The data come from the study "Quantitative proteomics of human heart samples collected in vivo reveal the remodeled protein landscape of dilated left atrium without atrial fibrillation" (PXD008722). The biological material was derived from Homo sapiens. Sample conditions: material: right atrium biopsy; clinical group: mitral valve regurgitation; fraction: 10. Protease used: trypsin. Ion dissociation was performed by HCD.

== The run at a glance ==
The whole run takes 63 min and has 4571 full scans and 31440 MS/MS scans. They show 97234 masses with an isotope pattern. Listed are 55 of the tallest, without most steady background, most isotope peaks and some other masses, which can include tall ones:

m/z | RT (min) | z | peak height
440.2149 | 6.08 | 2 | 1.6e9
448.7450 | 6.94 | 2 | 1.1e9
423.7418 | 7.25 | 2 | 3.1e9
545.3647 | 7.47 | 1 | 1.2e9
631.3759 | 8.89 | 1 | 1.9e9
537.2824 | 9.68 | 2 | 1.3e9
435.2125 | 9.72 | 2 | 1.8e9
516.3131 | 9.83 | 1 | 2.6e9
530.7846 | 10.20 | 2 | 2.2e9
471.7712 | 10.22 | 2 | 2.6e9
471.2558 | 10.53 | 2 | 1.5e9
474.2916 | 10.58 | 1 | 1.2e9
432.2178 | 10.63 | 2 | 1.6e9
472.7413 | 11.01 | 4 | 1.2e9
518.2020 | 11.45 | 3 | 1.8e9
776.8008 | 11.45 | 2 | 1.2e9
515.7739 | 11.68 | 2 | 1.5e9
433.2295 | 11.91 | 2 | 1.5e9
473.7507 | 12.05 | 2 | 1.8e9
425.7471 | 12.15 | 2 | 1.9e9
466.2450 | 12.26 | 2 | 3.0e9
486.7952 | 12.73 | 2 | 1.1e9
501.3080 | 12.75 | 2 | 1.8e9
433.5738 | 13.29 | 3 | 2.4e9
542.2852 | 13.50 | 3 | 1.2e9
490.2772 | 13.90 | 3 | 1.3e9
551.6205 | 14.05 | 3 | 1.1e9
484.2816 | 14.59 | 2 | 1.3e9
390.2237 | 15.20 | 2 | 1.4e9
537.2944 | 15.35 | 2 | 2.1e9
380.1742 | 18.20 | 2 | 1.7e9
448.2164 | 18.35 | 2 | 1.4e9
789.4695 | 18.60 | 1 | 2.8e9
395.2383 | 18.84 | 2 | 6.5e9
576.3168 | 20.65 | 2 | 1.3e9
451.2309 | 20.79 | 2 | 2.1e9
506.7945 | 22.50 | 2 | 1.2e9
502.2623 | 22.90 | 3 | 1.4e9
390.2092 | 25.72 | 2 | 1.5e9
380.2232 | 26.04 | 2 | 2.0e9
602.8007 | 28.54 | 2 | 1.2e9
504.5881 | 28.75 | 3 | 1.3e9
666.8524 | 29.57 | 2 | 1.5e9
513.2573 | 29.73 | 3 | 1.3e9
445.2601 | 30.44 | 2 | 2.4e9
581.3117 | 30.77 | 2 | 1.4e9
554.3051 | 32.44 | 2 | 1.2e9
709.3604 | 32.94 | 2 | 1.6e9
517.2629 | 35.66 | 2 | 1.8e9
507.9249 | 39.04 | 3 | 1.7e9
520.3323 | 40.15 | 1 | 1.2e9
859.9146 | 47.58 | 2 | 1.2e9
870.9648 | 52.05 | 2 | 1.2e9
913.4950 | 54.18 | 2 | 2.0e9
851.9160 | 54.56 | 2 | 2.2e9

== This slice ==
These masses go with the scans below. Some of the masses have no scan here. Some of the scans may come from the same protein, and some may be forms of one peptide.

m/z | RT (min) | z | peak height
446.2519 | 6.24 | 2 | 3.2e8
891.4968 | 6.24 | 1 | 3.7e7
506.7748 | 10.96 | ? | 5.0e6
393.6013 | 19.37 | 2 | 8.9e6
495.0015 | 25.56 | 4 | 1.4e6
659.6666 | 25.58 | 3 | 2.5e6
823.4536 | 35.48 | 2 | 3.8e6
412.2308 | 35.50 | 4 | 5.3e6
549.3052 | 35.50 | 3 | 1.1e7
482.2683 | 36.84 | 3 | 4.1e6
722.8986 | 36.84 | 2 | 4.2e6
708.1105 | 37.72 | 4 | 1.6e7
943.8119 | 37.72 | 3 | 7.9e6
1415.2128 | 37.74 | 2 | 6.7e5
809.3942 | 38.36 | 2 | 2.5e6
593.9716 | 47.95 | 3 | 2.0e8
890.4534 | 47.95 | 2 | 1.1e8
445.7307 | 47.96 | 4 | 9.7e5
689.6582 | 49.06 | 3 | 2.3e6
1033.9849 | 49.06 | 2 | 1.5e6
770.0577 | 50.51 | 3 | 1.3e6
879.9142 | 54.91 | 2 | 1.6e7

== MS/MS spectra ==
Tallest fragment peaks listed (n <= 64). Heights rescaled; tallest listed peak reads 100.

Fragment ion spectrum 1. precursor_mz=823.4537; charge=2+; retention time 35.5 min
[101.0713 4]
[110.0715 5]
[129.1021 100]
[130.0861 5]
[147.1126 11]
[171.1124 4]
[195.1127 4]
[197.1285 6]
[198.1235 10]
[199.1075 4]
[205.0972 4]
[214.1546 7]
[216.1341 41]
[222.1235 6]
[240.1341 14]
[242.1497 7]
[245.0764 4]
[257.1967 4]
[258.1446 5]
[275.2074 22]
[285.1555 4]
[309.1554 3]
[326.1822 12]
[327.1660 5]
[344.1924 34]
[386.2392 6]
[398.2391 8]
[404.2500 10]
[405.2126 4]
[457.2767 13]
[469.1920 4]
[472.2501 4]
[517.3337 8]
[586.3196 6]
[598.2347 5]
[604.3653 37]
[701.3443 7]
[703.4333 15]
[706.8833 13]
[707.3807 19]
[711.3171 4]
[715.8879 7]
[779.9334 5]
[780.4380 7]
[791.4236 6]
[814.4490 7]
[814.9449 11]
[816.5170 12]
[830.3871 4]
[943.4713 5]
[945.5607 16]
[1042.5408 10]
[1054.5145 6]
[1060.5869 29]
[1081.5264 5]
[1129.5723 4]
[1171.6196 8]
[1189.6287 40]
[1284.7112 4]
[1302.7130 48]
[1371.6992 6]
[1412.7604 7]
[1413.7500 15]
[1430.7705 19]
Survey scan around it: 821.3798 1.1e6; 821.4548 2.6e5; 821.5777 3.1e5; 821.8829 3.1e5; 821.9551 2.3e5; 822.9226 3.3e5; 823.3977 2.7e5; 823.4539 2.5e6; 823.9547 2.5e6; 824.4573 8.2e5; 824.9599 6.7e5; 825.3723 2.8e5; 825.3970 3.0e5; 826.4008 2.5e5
Ranking:
#1 SKQLEDELVSLQ[+0.9840]KK, 0.99
Source protein: Tropomyosin alpha-1 chain (TPM1, P09493)
Interpreted peaks: 101.0713: imm(Q), 129.1021: y1-H2O, 130.0861: y1-NH3, 147.1126: y1, 198.1235: b2-H2O, 199.1075: b2-NH3, 214.1546: int QL-CO, 216.1341: b2, 242.1497: int QL, 245.0764: int ED, 257.1967: y2-H2O, 258.1446: int Q[+0.9840]K, 275.2074: y2, 326.1822: b3-H2O, 327.1660: b3-NH3, 344.1924: b3, 386.2392: y3-H2O, 404.2500: y3, 457.2767: b4, 517.3337: y4, 586.3196: b5, 604.3653: y5, 701.3443: b6, 703.4333: y6, 706.8833: y12-H2O^2, 707.3807: y12-NH3^2, 715.8879: y12^2, 779.9334: y13^2, 780.4380: y13^2 M+1, 814.4490: precursor-H2O^2, 814.9449: precursor-NH3^2, 816.5170: y7, 830.3871: b7, 943.4713: b8, 945.5607: y8, 1042.5408: b9, 1060.5869: y9, 1129.5723: b10, 1171.6196: y10-H2O, 1189.6287: y10, 1284.7112: y11-H2O, 1302.7130: y11, 1371.6992: b12, 1412.7604: y12-H2O, 1413.7500: y12-NH3, 1430.7705: y12

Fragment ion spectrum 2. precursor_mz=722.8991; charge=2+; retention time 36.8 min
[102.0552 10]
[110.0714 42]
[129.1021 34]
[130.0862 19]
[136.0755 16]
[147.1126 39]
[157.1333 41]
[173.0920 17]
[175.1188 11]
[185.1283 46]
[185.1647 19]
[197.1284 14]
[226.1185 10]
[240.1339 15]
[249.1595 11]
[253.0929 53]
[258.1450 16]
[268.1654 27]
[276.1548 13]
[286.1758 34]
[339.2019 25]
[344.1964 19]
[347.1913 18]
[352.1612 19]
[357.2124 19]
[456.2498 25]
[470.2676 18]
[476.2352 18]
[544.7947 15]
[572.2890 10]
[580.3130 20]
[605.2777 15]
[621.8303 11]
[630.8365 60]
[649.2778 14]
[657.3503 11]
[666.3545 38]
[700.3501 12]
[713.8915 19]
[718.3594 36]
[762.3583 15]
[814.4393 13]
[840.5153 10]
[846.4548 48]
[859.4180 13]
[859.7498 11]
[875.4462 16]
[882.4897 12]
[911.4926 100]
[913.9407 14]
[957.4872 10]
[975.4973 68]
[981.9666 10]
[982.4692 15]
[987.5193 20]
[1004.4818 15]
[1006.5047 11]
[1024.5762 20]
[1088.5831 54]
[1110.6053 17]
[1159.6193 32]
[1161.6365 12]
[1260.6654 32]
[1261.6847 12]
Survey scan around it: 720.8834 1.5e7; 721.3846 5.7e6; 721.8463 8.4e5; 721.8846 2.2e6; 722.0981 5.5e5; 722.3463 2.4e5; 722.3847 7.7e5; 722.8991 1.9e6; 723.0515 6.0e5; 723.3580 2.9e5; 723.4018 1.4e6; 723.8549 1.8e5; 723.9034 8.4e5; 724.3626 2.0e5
Ranking:
#1 LATALQ[+0.9840]KLEEAEK, 0.99
Source protein: Tropomyosin alpha-1 chain (TPM1, P09493) (or a close relative)
Interpreted peaks: 102.0552: imm(E), 129.1021: y1-H2O, 130.0862: y1-NH3, 147.1126: y1, 157.1333: a2, 173.0920: int AT, 185.1283: b2, 258.1450: y2-H2O, 268.1654: b3-H2O, 276.1548: y2, 286.1758: b3, 339.2019: b4-H2O, 347.1913: y3, 357.2124: b4, 476.2352: y4, 544.7947: y9^2, 580.3130: y10^2, 605.2777: y5, 621.8303: y11-H2O^2, 630.8365: y11^2, 657.3503: y12-H2O^2, 666.3545: y12^2, 700.3501: y6-H2O, 713.8915: precursor-H2O^2, 718.3594: y6, 840.5153: b8, 846.4548: y7, 957.4872: y8-H2O, 975.4973: y8, 1088.5831: y9, 1159.6193: y10, 1260.6654: y11

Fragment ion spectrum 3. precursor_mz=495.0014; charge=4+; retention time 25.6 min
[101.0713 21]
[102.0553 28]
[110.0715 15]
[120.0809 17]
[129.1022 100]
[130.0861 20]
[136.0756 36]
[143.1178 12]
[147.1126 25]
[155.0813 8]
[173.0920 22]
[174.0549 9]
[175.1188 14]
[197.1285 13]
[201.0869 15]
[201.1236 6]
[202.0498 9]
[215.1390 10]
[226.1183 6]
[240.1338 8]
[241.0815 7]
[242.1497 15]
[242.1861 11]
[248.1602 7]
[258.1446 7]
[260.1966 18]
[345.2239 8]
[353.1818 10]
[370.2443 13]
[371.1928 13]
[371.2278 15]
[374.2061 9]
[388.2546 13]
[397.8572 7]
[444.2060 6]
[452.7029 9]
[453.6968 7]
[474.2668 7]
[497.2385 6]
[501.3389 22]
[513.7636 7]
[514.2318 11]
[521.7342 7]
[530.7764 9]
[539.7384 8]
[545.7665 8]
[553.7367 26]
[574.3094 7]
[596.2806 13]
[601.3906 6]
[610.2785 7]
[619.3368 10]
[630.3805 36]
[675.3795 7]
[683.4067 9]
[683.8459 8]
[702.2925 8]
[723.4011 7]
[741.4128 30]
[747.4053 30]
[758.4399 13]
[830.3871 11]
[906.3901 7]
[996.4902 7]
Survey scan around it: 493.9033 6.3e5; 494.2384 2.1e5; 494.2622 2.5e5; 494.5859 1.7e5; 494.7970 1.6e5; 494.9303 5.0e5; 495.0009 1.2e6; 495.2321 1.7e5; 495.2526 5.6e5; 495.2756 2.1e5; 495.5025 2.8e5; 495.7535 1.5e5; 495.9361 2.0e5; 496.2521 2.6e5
Ranking:
#1 AQ[+0.9840]KDEEKM[+15.9949]EIQEIQLK, 0.95
Source protein: Tropomyosin alpha-1 chain (TPM1, P09493)
Interpreted peaks: 101.0713: imm(Q), 102.0553: imm(E), 129.1022: y1-H2O, 130.0861: y1-NH3, 147.1126: y1, 173.0920: a2, 201.0869: b2, 242.1861: y2-H2O, 260.1966: y2, 353.1818: int EIQ-H2O, 370.2443: y3-H2O, 371.1928: int EIQ, 371.2278: y3-NH3, 388.2546: y3, 444.2060: b4, 501.3389: y4, 553.7367: b9^2, 574.3094: y9^2, 610.2785: b10^2, 630.3805: y5, 702.2925: b6, 741.4128: y6-NH3, 758.4399: y6, 830.3871: b7

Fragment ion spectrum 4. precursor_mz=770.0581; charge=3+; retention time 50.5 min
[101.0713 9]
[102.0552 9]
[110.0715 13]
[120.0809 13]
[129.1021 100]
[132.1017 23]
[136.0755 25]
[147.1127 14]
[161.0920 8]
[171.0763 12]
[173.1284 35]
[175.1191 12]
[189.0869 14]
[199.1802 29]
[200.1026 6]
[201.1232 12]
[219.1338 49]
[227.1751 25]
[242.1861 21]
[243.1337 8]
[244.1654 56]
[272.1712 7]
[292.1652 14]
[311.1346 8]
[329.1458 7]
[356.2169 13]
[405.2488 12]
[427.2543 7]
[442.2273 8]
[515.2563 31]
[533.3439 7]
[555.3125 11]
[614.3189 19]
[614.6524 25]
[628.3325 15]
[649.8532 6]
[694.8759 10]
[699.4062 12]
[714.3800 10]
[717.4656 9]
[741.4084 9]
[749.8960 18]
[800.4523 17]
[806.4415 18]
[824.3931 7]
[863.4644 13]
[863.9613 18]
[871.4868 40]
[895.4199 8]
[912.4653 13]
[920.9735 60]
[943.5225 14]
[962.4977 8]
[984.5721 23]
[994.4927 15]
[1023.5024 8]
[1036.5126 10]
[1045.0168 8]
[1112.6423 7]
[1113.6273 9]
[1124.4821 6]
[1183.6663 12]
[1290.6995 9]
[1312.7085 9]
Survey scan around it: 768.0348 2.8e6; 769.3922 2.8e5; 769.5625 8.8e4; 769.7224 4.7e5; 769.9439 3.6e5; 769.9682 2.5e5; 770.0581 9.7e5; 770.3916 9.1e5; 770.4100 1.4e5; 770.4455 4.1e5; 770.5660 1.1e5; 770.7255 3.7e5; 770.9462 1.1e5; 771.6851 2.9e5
Ranking:
#1 LKYKAISEELDHALNDM[+15.9949]TSI isolated at M+1, 0.99
Source protein: Tropomyosin alpha-1 chain (TPM1, P09493) (or a close relative)
Interpreted peaks: 102.0552: imm(E), 110.0715: imm(H), 132.1017: y1, 136.0755: imm(Y), 201.1232: y2-H2O, 219.1338: y2, 242.1861: b2, 405.2488: b3, 533.3439: b4, 714.3800: b12^2, 717.4656: b6, 749.8960: b13^2, 806.4415: b14^2, 863.4644: b15^2, 863.9613: b15^2 M+1, 912.4653: b16-NH3^2, 920.9735: b16^2, 994.4927: b17^2, 1036.5126: b18-NH3^2, 1045.0168: b18^2, 1290.6995: b11

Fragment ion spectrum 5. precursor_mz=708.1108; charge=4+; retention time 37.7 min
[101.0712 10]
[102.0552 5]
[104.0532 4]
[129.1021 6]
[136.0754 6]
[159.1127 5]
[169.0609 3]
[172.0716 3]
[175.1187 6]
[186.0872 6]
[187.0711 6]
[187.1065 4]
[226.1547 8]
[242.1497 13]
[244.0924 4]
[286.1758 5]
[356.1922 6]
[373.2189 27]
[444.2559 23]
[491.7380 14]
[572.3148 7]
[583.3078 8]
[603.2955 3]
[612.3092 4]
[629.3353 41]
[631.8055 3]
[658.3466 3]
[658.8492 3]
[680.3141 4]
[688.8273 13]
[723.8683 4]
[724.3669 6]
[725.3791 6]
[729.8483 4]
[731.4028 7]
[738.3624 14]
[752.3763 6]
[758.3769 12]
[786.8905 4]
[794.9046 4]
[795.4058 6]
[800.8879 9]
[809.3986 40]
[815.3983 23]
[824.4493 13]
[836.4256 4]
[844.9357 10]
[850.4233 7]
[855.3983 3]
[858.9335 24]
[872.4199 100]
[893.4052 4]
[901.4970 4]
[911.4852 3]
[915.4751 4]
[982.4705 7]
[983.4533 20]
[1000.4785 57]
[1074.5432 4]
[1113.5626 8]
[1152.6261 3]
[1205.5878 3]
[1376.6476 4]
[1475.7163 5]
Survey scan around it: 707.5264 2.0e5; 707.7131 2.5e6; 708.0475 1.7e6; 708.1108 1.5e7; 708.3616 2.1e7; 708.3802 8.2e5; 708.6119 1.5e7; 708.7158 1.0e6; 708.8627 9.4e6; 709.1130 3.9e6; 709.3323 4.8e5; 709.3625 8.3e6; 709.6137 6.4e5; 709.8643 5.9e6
Ranking:
#1 AGIPKEEVKEAYMGNVLQGGEGQAPTR, 0.99
Source protein: Acetyl-CoA acetyltransferase, mitochondrial (ACAT1, P24752)
Interpreted peaks: 101.0712: a2, 102.0552: imm(E), 104.0532: imm(M), 136.0754: imm(Y), 169.0609: int GE-H2O, 172.0716: int GN, 175.1187: y1, 186.0872: int QG, 187.0711: int GE, 226.1547: int PK, 242.1497: b3, 244.0924: int GGE, 356.1922: y3-NH3, 373.2189: y3, 444.2559: y4, 491.7380: y10-H2O^2, 572.3148: y5, 583.3078: int PKEEV, 612.3092: y6-NH3, 629.3353: y6, 658.3466: b12^2, 658.8492: b12^2 M+1, 723.8683: b13^2, 724.3669: b13^2 M+1, 725.3791: b7, 752.3763: b14^2, 758.3769: y7, 800.8879: b15-NH3^2, 809.3986: b15^2, 815.3983: y8, 824.4493: b8, 850.4233: b16-NH3^2, 855.3983: y9-NH3, 858.9335: b16^2, 872.4199: y9, 915.4751: b17^2, 982.4705: y10-H2O, 983.4533: y10-NH3, 1000.4785: y10, 1113.5626: y11, 1152.6261: b11

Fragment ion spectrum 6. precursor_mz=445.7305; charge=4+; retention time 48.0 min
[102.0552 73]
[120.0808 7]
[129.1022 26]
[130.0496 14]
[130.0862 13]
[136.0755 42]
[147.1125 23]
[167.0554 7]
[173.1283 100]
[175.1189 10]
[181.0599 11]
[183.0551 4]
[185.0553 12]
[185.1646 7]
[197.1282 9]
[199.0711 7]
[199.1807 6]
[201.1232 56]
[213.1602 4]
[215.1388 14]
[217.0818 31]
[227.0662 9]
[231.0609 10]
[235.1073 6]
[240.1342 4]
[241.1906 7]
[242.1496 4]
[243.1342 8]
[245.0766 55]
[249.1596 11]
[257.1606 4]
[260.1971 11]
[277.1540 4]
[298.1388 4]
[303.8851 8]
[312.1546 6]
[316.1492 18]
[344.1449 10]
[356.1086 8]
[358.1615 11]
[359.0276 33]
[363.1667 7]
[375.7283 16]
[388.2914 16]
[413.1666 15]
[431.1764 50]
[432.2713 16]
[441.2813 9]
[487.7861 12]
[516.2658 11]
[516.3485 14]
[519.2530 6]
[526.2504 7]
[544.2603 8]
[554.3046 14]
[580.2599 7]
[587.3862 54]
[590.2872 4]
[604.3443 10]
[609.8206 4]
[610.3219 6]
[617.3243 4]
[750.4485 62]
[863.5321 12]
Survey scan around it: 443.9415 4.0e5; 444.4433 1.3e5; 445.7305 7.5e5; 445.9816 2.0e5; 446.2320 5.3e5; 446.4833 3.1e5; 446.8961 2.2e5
Ranking:
#1 SIDDLEDELYAQKLK, 0.99
Source protein: Tropomyosin alpha-1 chain (TPM1, P09493)
Interpreted peaks: 102.0552: imm(E), 129.1022: y1-H2O, 130.0862: y1-NH3, 136.0755: imm(Y), 147.1125: y1, 173.1283: a2, 201.1232: b2, 215.1388: int LE-CO, 217.0818: int ED-CO, 227.0662: int ED-H2O, 231.0609: int DD, 235.1073: int YA, 243.1342: int LE, 245.0766: int ED, 249.1596: int LY-CO, 257.1606: int QK, 260.1971: y2, 277.1540: int LY, 298.1388: b3-H2O, 316.1492: b3, 344.1449: int IDD, 358.1615: int DLE, 363.1667: int YAQ, 375.7283: y6^2, 388.2914: y3, 413.1666: b4-H2O, 431.1764: b4, 432.2713: y7^2, 441.2813: int AQKL, 487.7861: y8-H2O^2, 516.2658: a5, 516.3485: y4, 526.2504: b5-H2O, 544.2603: b5, 554.3046: y9^2, 587.3862: y5, 609.8206: y10-H2O^2, 750.4485: y6, 863.5321: y7

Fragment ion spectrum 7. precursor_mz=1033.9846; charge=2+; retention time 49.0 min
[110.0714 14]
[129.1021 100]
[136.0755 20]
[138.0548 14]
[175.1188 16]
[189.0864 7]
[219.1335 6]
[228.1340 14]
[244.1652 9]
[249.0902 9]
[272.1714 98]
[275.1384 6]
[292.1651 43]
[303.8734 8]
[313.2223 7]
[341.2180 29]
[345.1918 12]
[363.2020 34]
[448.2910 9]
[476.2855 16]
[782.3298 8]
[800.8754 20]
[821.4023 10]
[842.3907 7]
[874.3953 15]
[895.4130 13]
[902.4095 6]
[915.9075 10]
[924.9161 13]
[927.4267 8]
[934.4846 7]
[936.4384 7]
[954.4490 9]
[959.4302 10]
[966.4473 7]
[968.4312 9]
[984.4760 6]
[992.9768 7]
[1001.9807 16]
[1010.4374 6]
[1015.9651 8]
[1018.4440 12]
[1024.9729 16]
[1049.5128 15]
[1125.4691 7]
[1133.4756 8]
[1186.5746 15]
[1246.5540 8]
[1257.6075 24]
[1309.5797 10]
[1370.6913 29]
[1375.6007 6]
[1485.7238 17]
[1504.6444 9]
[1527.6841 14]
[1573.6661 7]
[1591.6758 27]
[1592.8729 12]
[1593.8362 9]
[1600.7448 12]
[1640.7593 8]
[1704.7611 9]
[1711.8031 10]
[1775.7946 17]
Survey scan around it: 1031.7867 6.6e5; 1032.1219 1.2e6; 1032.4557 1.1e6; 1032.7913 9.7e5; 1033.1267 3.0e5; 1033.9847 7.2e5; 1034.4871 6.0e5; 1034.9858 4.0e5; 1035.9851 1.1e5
Ranking:
#1 YKAISEELDHALN[+0.9840]DM[+15.9949]TSI, 0.99
Source protein: Tropomyosin alpha-1 chain (TPM1, P09493) (or a close relative)
Interpreted peaks: 110.0714: imm(H), 136.0755: imm(Y), 189.0864: int TS, 219.1335: y2, 249.0902: int M[+15.9949]T, 275.1384: b2-NH3, 292.1651: b2, 313.2223: int KAI, 345.1918: b3-H2O, 363.2020: b3, 448.2910: a4, 476.2855: b4, 800.8754: b14^2, 821.4023: b7, 874.3953: b15^2, 915.9075: b16-H2O^2, 924.9161: b16^2, 934.4846: b8, 954.4490: y9-CH4SO, 959.4302: b17-H2O^2, 968.4312: b17^2, 1001.9807: precursor-CH4SO^2, 1018.4440: y9, 1024.9729: precursor-H2O^2, 1049.5128: b9, 1133.4756: y10, 1186.5746: b10, 1246.5540: y11, 1257.6075: b11, 1370.6913: b12, 1375.6007: y12, 1485.7238: b13, 1504.6444: y13, 1527.6841: y14-CH4SO, 1573.6661: y14-H2O, 1591.6758: y14, 1600.7448: b14, 1640.7593: y15-CH4SO, 1704.7611: y15, 1711.8031: y16-CH4SO, 1775.7946: y16

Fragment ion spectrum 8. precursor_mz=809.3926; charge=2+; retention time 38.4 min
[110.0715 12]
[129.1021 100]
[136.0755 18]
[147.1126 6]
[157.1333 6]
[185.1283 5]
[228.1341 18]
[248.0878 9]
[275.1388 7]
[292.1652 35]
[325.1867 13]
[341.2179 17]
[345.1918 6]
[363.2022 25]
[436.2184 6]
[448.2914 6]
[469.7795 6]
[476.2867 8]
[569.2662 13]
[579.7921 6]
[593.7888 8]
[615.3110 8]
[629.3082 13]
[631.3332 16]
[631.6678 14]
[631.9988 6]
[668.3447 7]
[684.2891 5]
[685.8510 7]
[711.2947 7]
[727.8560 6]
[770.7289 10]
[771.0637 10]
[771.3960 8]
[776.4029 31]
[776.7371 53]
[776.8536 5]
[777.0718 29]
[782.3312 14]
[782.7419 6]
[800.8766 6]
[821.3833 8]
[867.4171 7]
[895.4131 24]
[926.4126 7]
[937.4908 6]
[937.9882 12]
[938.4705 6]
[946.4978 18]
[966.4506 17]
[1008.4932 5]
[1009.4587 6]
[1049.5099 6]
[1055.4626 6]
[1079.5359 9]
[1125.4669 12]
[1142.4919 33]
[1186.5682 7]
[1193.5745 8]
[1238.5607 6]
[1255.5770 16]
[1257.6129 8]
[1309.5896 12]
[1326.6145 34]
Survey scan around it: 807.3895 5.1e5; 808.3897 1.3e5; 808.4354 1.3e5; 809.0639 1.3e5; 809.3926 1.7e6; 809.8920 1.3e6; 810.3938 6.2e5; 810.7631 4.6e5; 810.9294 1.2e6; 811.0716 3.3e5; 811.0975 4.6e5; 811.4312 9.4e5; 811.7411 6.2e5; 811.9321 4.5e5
Relative to scan 7, the neutral mass is about 449.18 Da lighter. Shared peaks include that scan's b2, b3, b4, b9, b10 and b11. Moved by the same mass: that scan's y9 to 569.2662 (y5 here), y10 to 684.2891 (y6 here), y12 to 926.4126 (y8 here), y13 to 1055.4626 (y9 here), y14 to 1142.4919 (y10 here).
Ranking:
#1 YKAISEELDHALND, 0.99
Source protein: Tropomyosin alpha-1 chain (TPM1, P09493) (or a close relative)
Interpreted peaks: 110.0715: imm(H), 136.0755: imm(Y), 248.0878: y2, 275.1388: b2-NH3, 292.1652: b2, 345.1918: b3-H2O, 363.2022: b3, 448.2914: a4, 476.2867: b4, 569.2662: y5, 593.7888: b10^2, 629.3082: b11^2, 684.2891: y6, 685.8510: b12^2, 727.8560: y13^2, 800.8766: precursor-NH3^2, 926.4126: y8, 1049.5099: b9, 1055.4626: y9, 1125.4669: y10-NH3, 1142.4919: y10, 1186.5682: b10, 1238.5607: y11-NH3, 1255.5770: y11, 1257.6129: b11, 1309.5896: y12-NH3, 1326.6145: y12

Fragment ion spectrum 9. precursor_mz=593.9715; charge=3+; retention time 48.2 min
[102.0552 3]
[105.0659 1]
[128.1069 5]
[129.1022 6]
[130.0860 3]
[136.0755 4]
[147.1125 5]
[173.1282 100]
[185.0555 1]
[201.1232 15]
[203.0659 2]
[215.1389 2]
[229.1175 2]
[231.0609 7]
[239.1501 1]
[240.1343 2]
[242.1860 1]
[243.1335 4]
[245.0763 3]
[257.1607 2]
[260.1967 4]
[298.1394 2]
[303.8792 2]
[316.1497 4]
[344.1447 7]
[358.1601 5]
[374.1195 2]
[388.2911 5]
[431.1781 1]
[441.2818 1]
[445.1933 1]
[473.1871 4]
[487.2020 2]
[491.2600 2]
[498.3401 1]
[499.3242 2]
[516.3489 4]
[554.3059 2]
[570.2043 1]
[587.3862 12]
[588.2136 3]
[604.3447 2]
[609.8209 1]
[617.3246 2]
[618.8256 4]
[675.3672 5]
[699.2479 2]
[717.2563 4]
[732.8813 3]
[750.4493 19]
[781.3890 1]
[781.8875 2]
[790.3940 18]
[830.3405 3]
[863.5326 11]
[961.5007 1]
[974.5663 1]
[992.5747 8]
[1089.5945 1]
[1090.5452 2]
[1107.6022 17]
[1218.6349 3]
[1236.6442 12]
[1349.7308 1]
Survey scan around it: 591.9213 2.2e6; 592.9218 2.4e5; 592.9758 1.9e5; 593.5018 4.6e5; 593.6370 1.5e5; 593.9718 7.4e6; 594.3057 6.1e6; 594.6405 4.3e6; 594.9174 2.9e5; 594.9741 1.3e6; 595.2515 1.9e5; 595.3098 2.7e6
The same neutral mass as scan 6, in a different charge state and at about the same time. Recurring here: that scan's y1, y2, y3, y4, y5, y6, y7 and y9^2.
Ranking:
#1 SIDDLEDELYAQKLK, 0.99
Source protein: Tropomyosin alpha-1 chain (TPM1, P09493)
Interpreted peaks: 102.0552: imm(E), 129.1022: y1-H2O, 130.0860: y1-NH3, 136.0755: imm(Y), 147.1125: y1, 173.1282: a2, 201.1232: b2, 203.0659: int DD-CO, 215.1389: int LE-CO, 229.1175: int ID, 231.0609: int DD, 242.1860: y2-H2O, 243.1335: int LE, 245.0763: int ED, 257.1607: int QK, 260.1967: y2, 298.1394: b3-H2O, 316.1497: b3, 344.1447: int IDD, 358.1601: int DLE, 374.1195: int EDE, 388.2911: y3, 431.1781: b4, 441.2818: int AQKL, 473.1871: int DDLE, 487.2020: int LEDE, 491.2600: int YAQK, 498.3401: y4-H2O, 499.3242: y4-NH3, 516.3489: y4, 554.3059: y9^2, 587.3862: y5, 609.8209: y10-H2O^2, 618.8256: y10^2, 675.3672: y11^2, 732.8813: y12^2, 750.4493: y6, 781.3890: y13-H2O^2, 781.8875: y13-NH3^2, 790.3940: y13^2, 863.5326: y7, 974.5663: y8-H2O, 992.5747: y8, 1089.5945: y9-H2O, 1107.6022: y9, 1218.6349: y10-H2O, 1236.6442: y10, 1349.7308: y11

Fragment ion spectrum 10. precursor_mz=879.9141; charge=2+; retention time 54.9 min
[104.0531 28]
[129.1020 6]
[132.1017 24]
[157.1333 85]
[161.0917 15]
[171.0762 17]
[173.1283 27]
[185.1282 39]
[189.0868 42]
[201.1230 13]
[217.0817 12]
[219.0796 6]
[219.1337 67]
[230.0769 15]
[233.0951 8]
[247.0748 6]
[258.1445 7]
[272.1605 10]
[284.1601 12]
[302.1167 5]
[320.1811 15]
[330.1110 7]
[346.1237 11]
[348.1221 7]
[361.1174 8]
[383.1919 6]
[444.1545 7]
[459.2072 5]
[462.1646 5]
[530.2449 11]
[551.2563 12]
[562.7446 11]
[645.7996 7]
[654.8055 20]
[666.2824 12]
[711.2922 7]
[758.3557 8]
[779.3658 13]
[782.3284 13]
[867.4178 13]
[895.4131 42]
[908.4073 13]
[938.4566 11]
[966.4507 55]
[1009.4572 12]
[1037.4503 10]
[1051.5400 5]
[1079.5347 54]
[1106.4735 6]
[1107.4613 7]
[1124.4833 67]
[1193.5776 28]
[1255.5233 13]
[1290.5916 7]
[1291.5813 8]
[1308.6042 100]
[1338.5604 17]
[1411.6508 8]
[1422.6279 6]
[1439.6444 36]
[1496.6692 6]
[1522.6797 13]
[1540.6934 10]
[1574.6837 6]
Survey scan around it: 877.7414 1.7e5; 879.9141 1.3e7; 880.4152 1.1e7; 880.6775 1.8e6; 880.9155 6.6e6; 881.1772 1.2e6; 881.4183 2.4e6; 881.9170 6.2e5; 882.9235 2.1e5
Ranking:
#1 AISEELDHALNDMTSI, 0.99
Source protein: Tropomyosin alpha-1 chain (TPM1, P09493) (or a close relative)
Interpreted peaks: 104.0531: imm(M), 132.1017: y1, 157.1333: a2, 161.0917: int TS-CO, 171.0762: int TS-H2O, 185.1282: b2, 189.0868: int TS, 201.1230: y2-H2O, 217.0817: int SE, 219.0796: int DM-CO, 219.1337: y2, 230.0769: int ND, 233.0951: int MT, 247.0748: int DM, 272.1605: b3, 320.1811: y3, 330.1110: int DMT-H2O, 346.1237: int SEE, 348.1221: int DMT, 361.1174: int NDM, 383.1919: b4-H2O, 459.2072: int ISEE, 462.1646: int NDMT, 530.2449: b5, 645.7996: b12-H2O^2, 654.8055: b12^2, 758.3557: b7, 867.4178: a8, 895.4131: b8, 938.4566: a9, 966.4507: b9, 1051.5400: a10, 1079.5347: b10, 1193.5776: b11, 1290.5916: b12-H2O, 1291.5813: b12-NH3, 1308.6042: b12, 1411.6508: a13, 1422.6279: b13-NH3, 1439.6444: b13, 1522.6797: b14-H2O, 1540.6934: b14, 1574.6837: y14

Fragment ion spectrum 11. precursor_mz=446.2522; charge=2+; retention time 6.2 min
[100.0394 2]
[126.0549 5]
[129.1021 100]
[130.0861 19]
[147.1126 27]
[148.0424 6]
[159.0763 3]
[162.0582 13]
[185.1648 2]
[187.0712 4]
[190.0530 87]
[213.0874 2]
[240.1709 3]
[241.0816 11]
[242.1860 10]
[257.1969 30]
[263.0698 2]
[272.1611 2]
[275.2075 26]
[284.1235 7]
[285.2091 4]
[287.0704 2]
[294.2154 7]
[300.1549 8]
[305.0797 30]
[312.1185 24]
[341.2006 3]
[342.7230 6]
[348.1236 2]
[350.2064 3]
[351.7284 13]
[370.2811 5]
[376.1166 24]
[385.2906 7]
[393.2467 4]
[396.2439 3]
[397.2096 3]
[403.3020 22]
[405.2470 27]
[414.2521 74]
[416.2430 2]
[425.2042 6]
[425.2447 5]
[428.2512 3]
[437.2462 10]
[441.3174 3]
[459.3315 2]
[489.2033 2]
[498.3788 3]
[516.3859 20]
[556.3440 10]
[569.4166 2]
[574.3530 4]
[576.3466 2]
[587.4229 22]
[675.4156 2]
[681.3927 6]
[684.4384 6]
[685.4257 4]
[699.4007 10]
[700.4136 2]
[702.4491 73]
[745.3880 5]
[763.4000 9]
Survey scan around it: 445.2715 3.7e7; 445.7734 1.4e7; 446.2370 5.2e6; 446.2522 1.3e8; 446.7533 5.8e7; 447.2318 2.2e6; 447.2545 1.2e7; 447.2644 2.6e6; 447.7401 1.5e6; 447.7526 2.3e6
Ranking:
#1 [+42.0106]-M[+15.9949]DAIKKK, 0.99
Source protein: Tropomyosin alpha-1 chain (TPM1, P09493) (or a close relative)
Interpreted peaks: 129.1021: y1-H2O, 130.0861: y1-NH3, 147.1126: y1, 159.0763: int DA-CO, 162.0582: a1, 187.0712: int DA, 190.0530: b1, 241.0816: b2-CH4SO, 242.1860: int IK, 257.1969: y2-H2O, 275.2075: y2, 287.0704: b2-H2O, 294.2154: y5^2, 300.1549: int DAI, 305.0797: b2, 312.1185: b3-CH4SO, 342.7230: y6-H2O^2, 348.1236: a3, 351.7284: y6^2, 370.2811: int IKK, 376.1166: b3, 385.2906: y3-H2O, 403.3020: y3, 414.2521: precursor-CH4SO^2, 425.2042: b4-CH4SO, 428.2512: int DAIK, 437.2462: precursor-H2O^2, 441.3174: int AIKK, 489.2033: b4, 498.3788: y4-H2O, 516.3859: y4, 587.4229: y5, 681.3927: b6-CH4SO, 684.4384: y6-H2O, 685.4257: y6-NH3, 702.4491: y6, 745.3880: b6

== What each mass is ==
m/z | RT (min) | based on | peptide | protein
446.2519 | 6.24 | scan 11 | [+42.0106]-M[+15.9949]DAIKKK | TPM1 (or a close relative)
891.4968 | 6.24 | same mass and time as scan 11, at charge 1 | [+42.0106]-M[+15.9949]DAIKKK | TPM1 (or a close relative)
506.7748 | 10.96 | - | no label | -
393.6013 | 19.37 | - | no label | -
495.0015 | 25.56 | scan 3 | AQ[+0.9840]KDEEKM[+15.9949]EIQEIQLK | TPM1
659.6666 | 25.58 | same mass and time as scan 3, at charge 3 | AQ[+0.9840]KDEEKM[+15.9949]EIQEIQLK | TPM1
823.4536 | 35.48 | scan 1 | SKQLEDELVSLQ[+0.9840]KK | TPM1
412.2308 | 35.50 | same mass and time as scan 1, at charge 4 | SKQLEDELVSLQ[+0.9840]KK | TPM1
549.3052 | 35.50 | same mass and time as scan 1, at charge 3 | SKQLEDELVSLQ[+0.9840]KK | TPM1
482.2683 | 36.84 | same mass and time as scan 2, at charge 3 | LATALQ[+0.9840]KLEEAEK | TPM1 (or a close relative)
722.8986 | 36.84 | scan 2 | LATALQ[+0.9840]KLEEAEK | TPM1 (or a close relative)
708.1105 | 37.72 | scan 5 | AGIPKEEVKEAYMGNVLQGGEGQAPTR | ACAT1
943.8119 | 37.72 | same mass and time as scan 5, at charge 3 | AGIPKEEVKEAYMGNVLQGGEGQAPTR | ACAT1
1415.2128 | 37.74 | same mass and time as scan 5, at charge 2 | AGIPKEEVKEAYMGNVLQGGEGQAPTR | ACAT1
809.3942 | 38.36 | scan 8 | YKAISEELDHALND | TPM1 (or a close relative)
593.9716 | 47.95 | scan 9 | SIDDLEDELYAQKLK | TPM1
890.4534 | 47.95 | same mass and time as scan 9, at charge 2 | SIDDLEDELYAQKLK | TPM1
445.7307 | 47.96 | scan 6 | SIDDLEDELYAQKLK | TPM1
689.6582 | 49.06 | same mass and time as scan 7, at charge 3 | YKAISEELDHALN[+0.9840]DM[+15.9949]TSI | TPM1 (or a close relative)
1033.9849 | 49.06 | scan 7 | YKAISEELDHALN[+0.9840]DM[+15.9949]TSI | TPM1 (or a close relative)
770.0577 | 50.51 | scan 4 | LKYKAISEELDHALNDM[+15.9949]TSI isolated at M+1 | TPM1 (or a close relative)
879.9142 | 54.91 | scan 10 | AISEELDHALNDMTSI | TPM1 (or a close relative)

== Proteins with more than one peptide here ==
- Scans 1, 2, 3, 4, 6, 7, 8, 9, 10 and 11: 9 peptides of Tropomyosin alpha-1 chain (TPM1, P09493). These scans cover residues 1-7, 36-49, 106-118, 134-149 and 252-284 of its 284 residues. 6 of the peptides could also come from a close relative.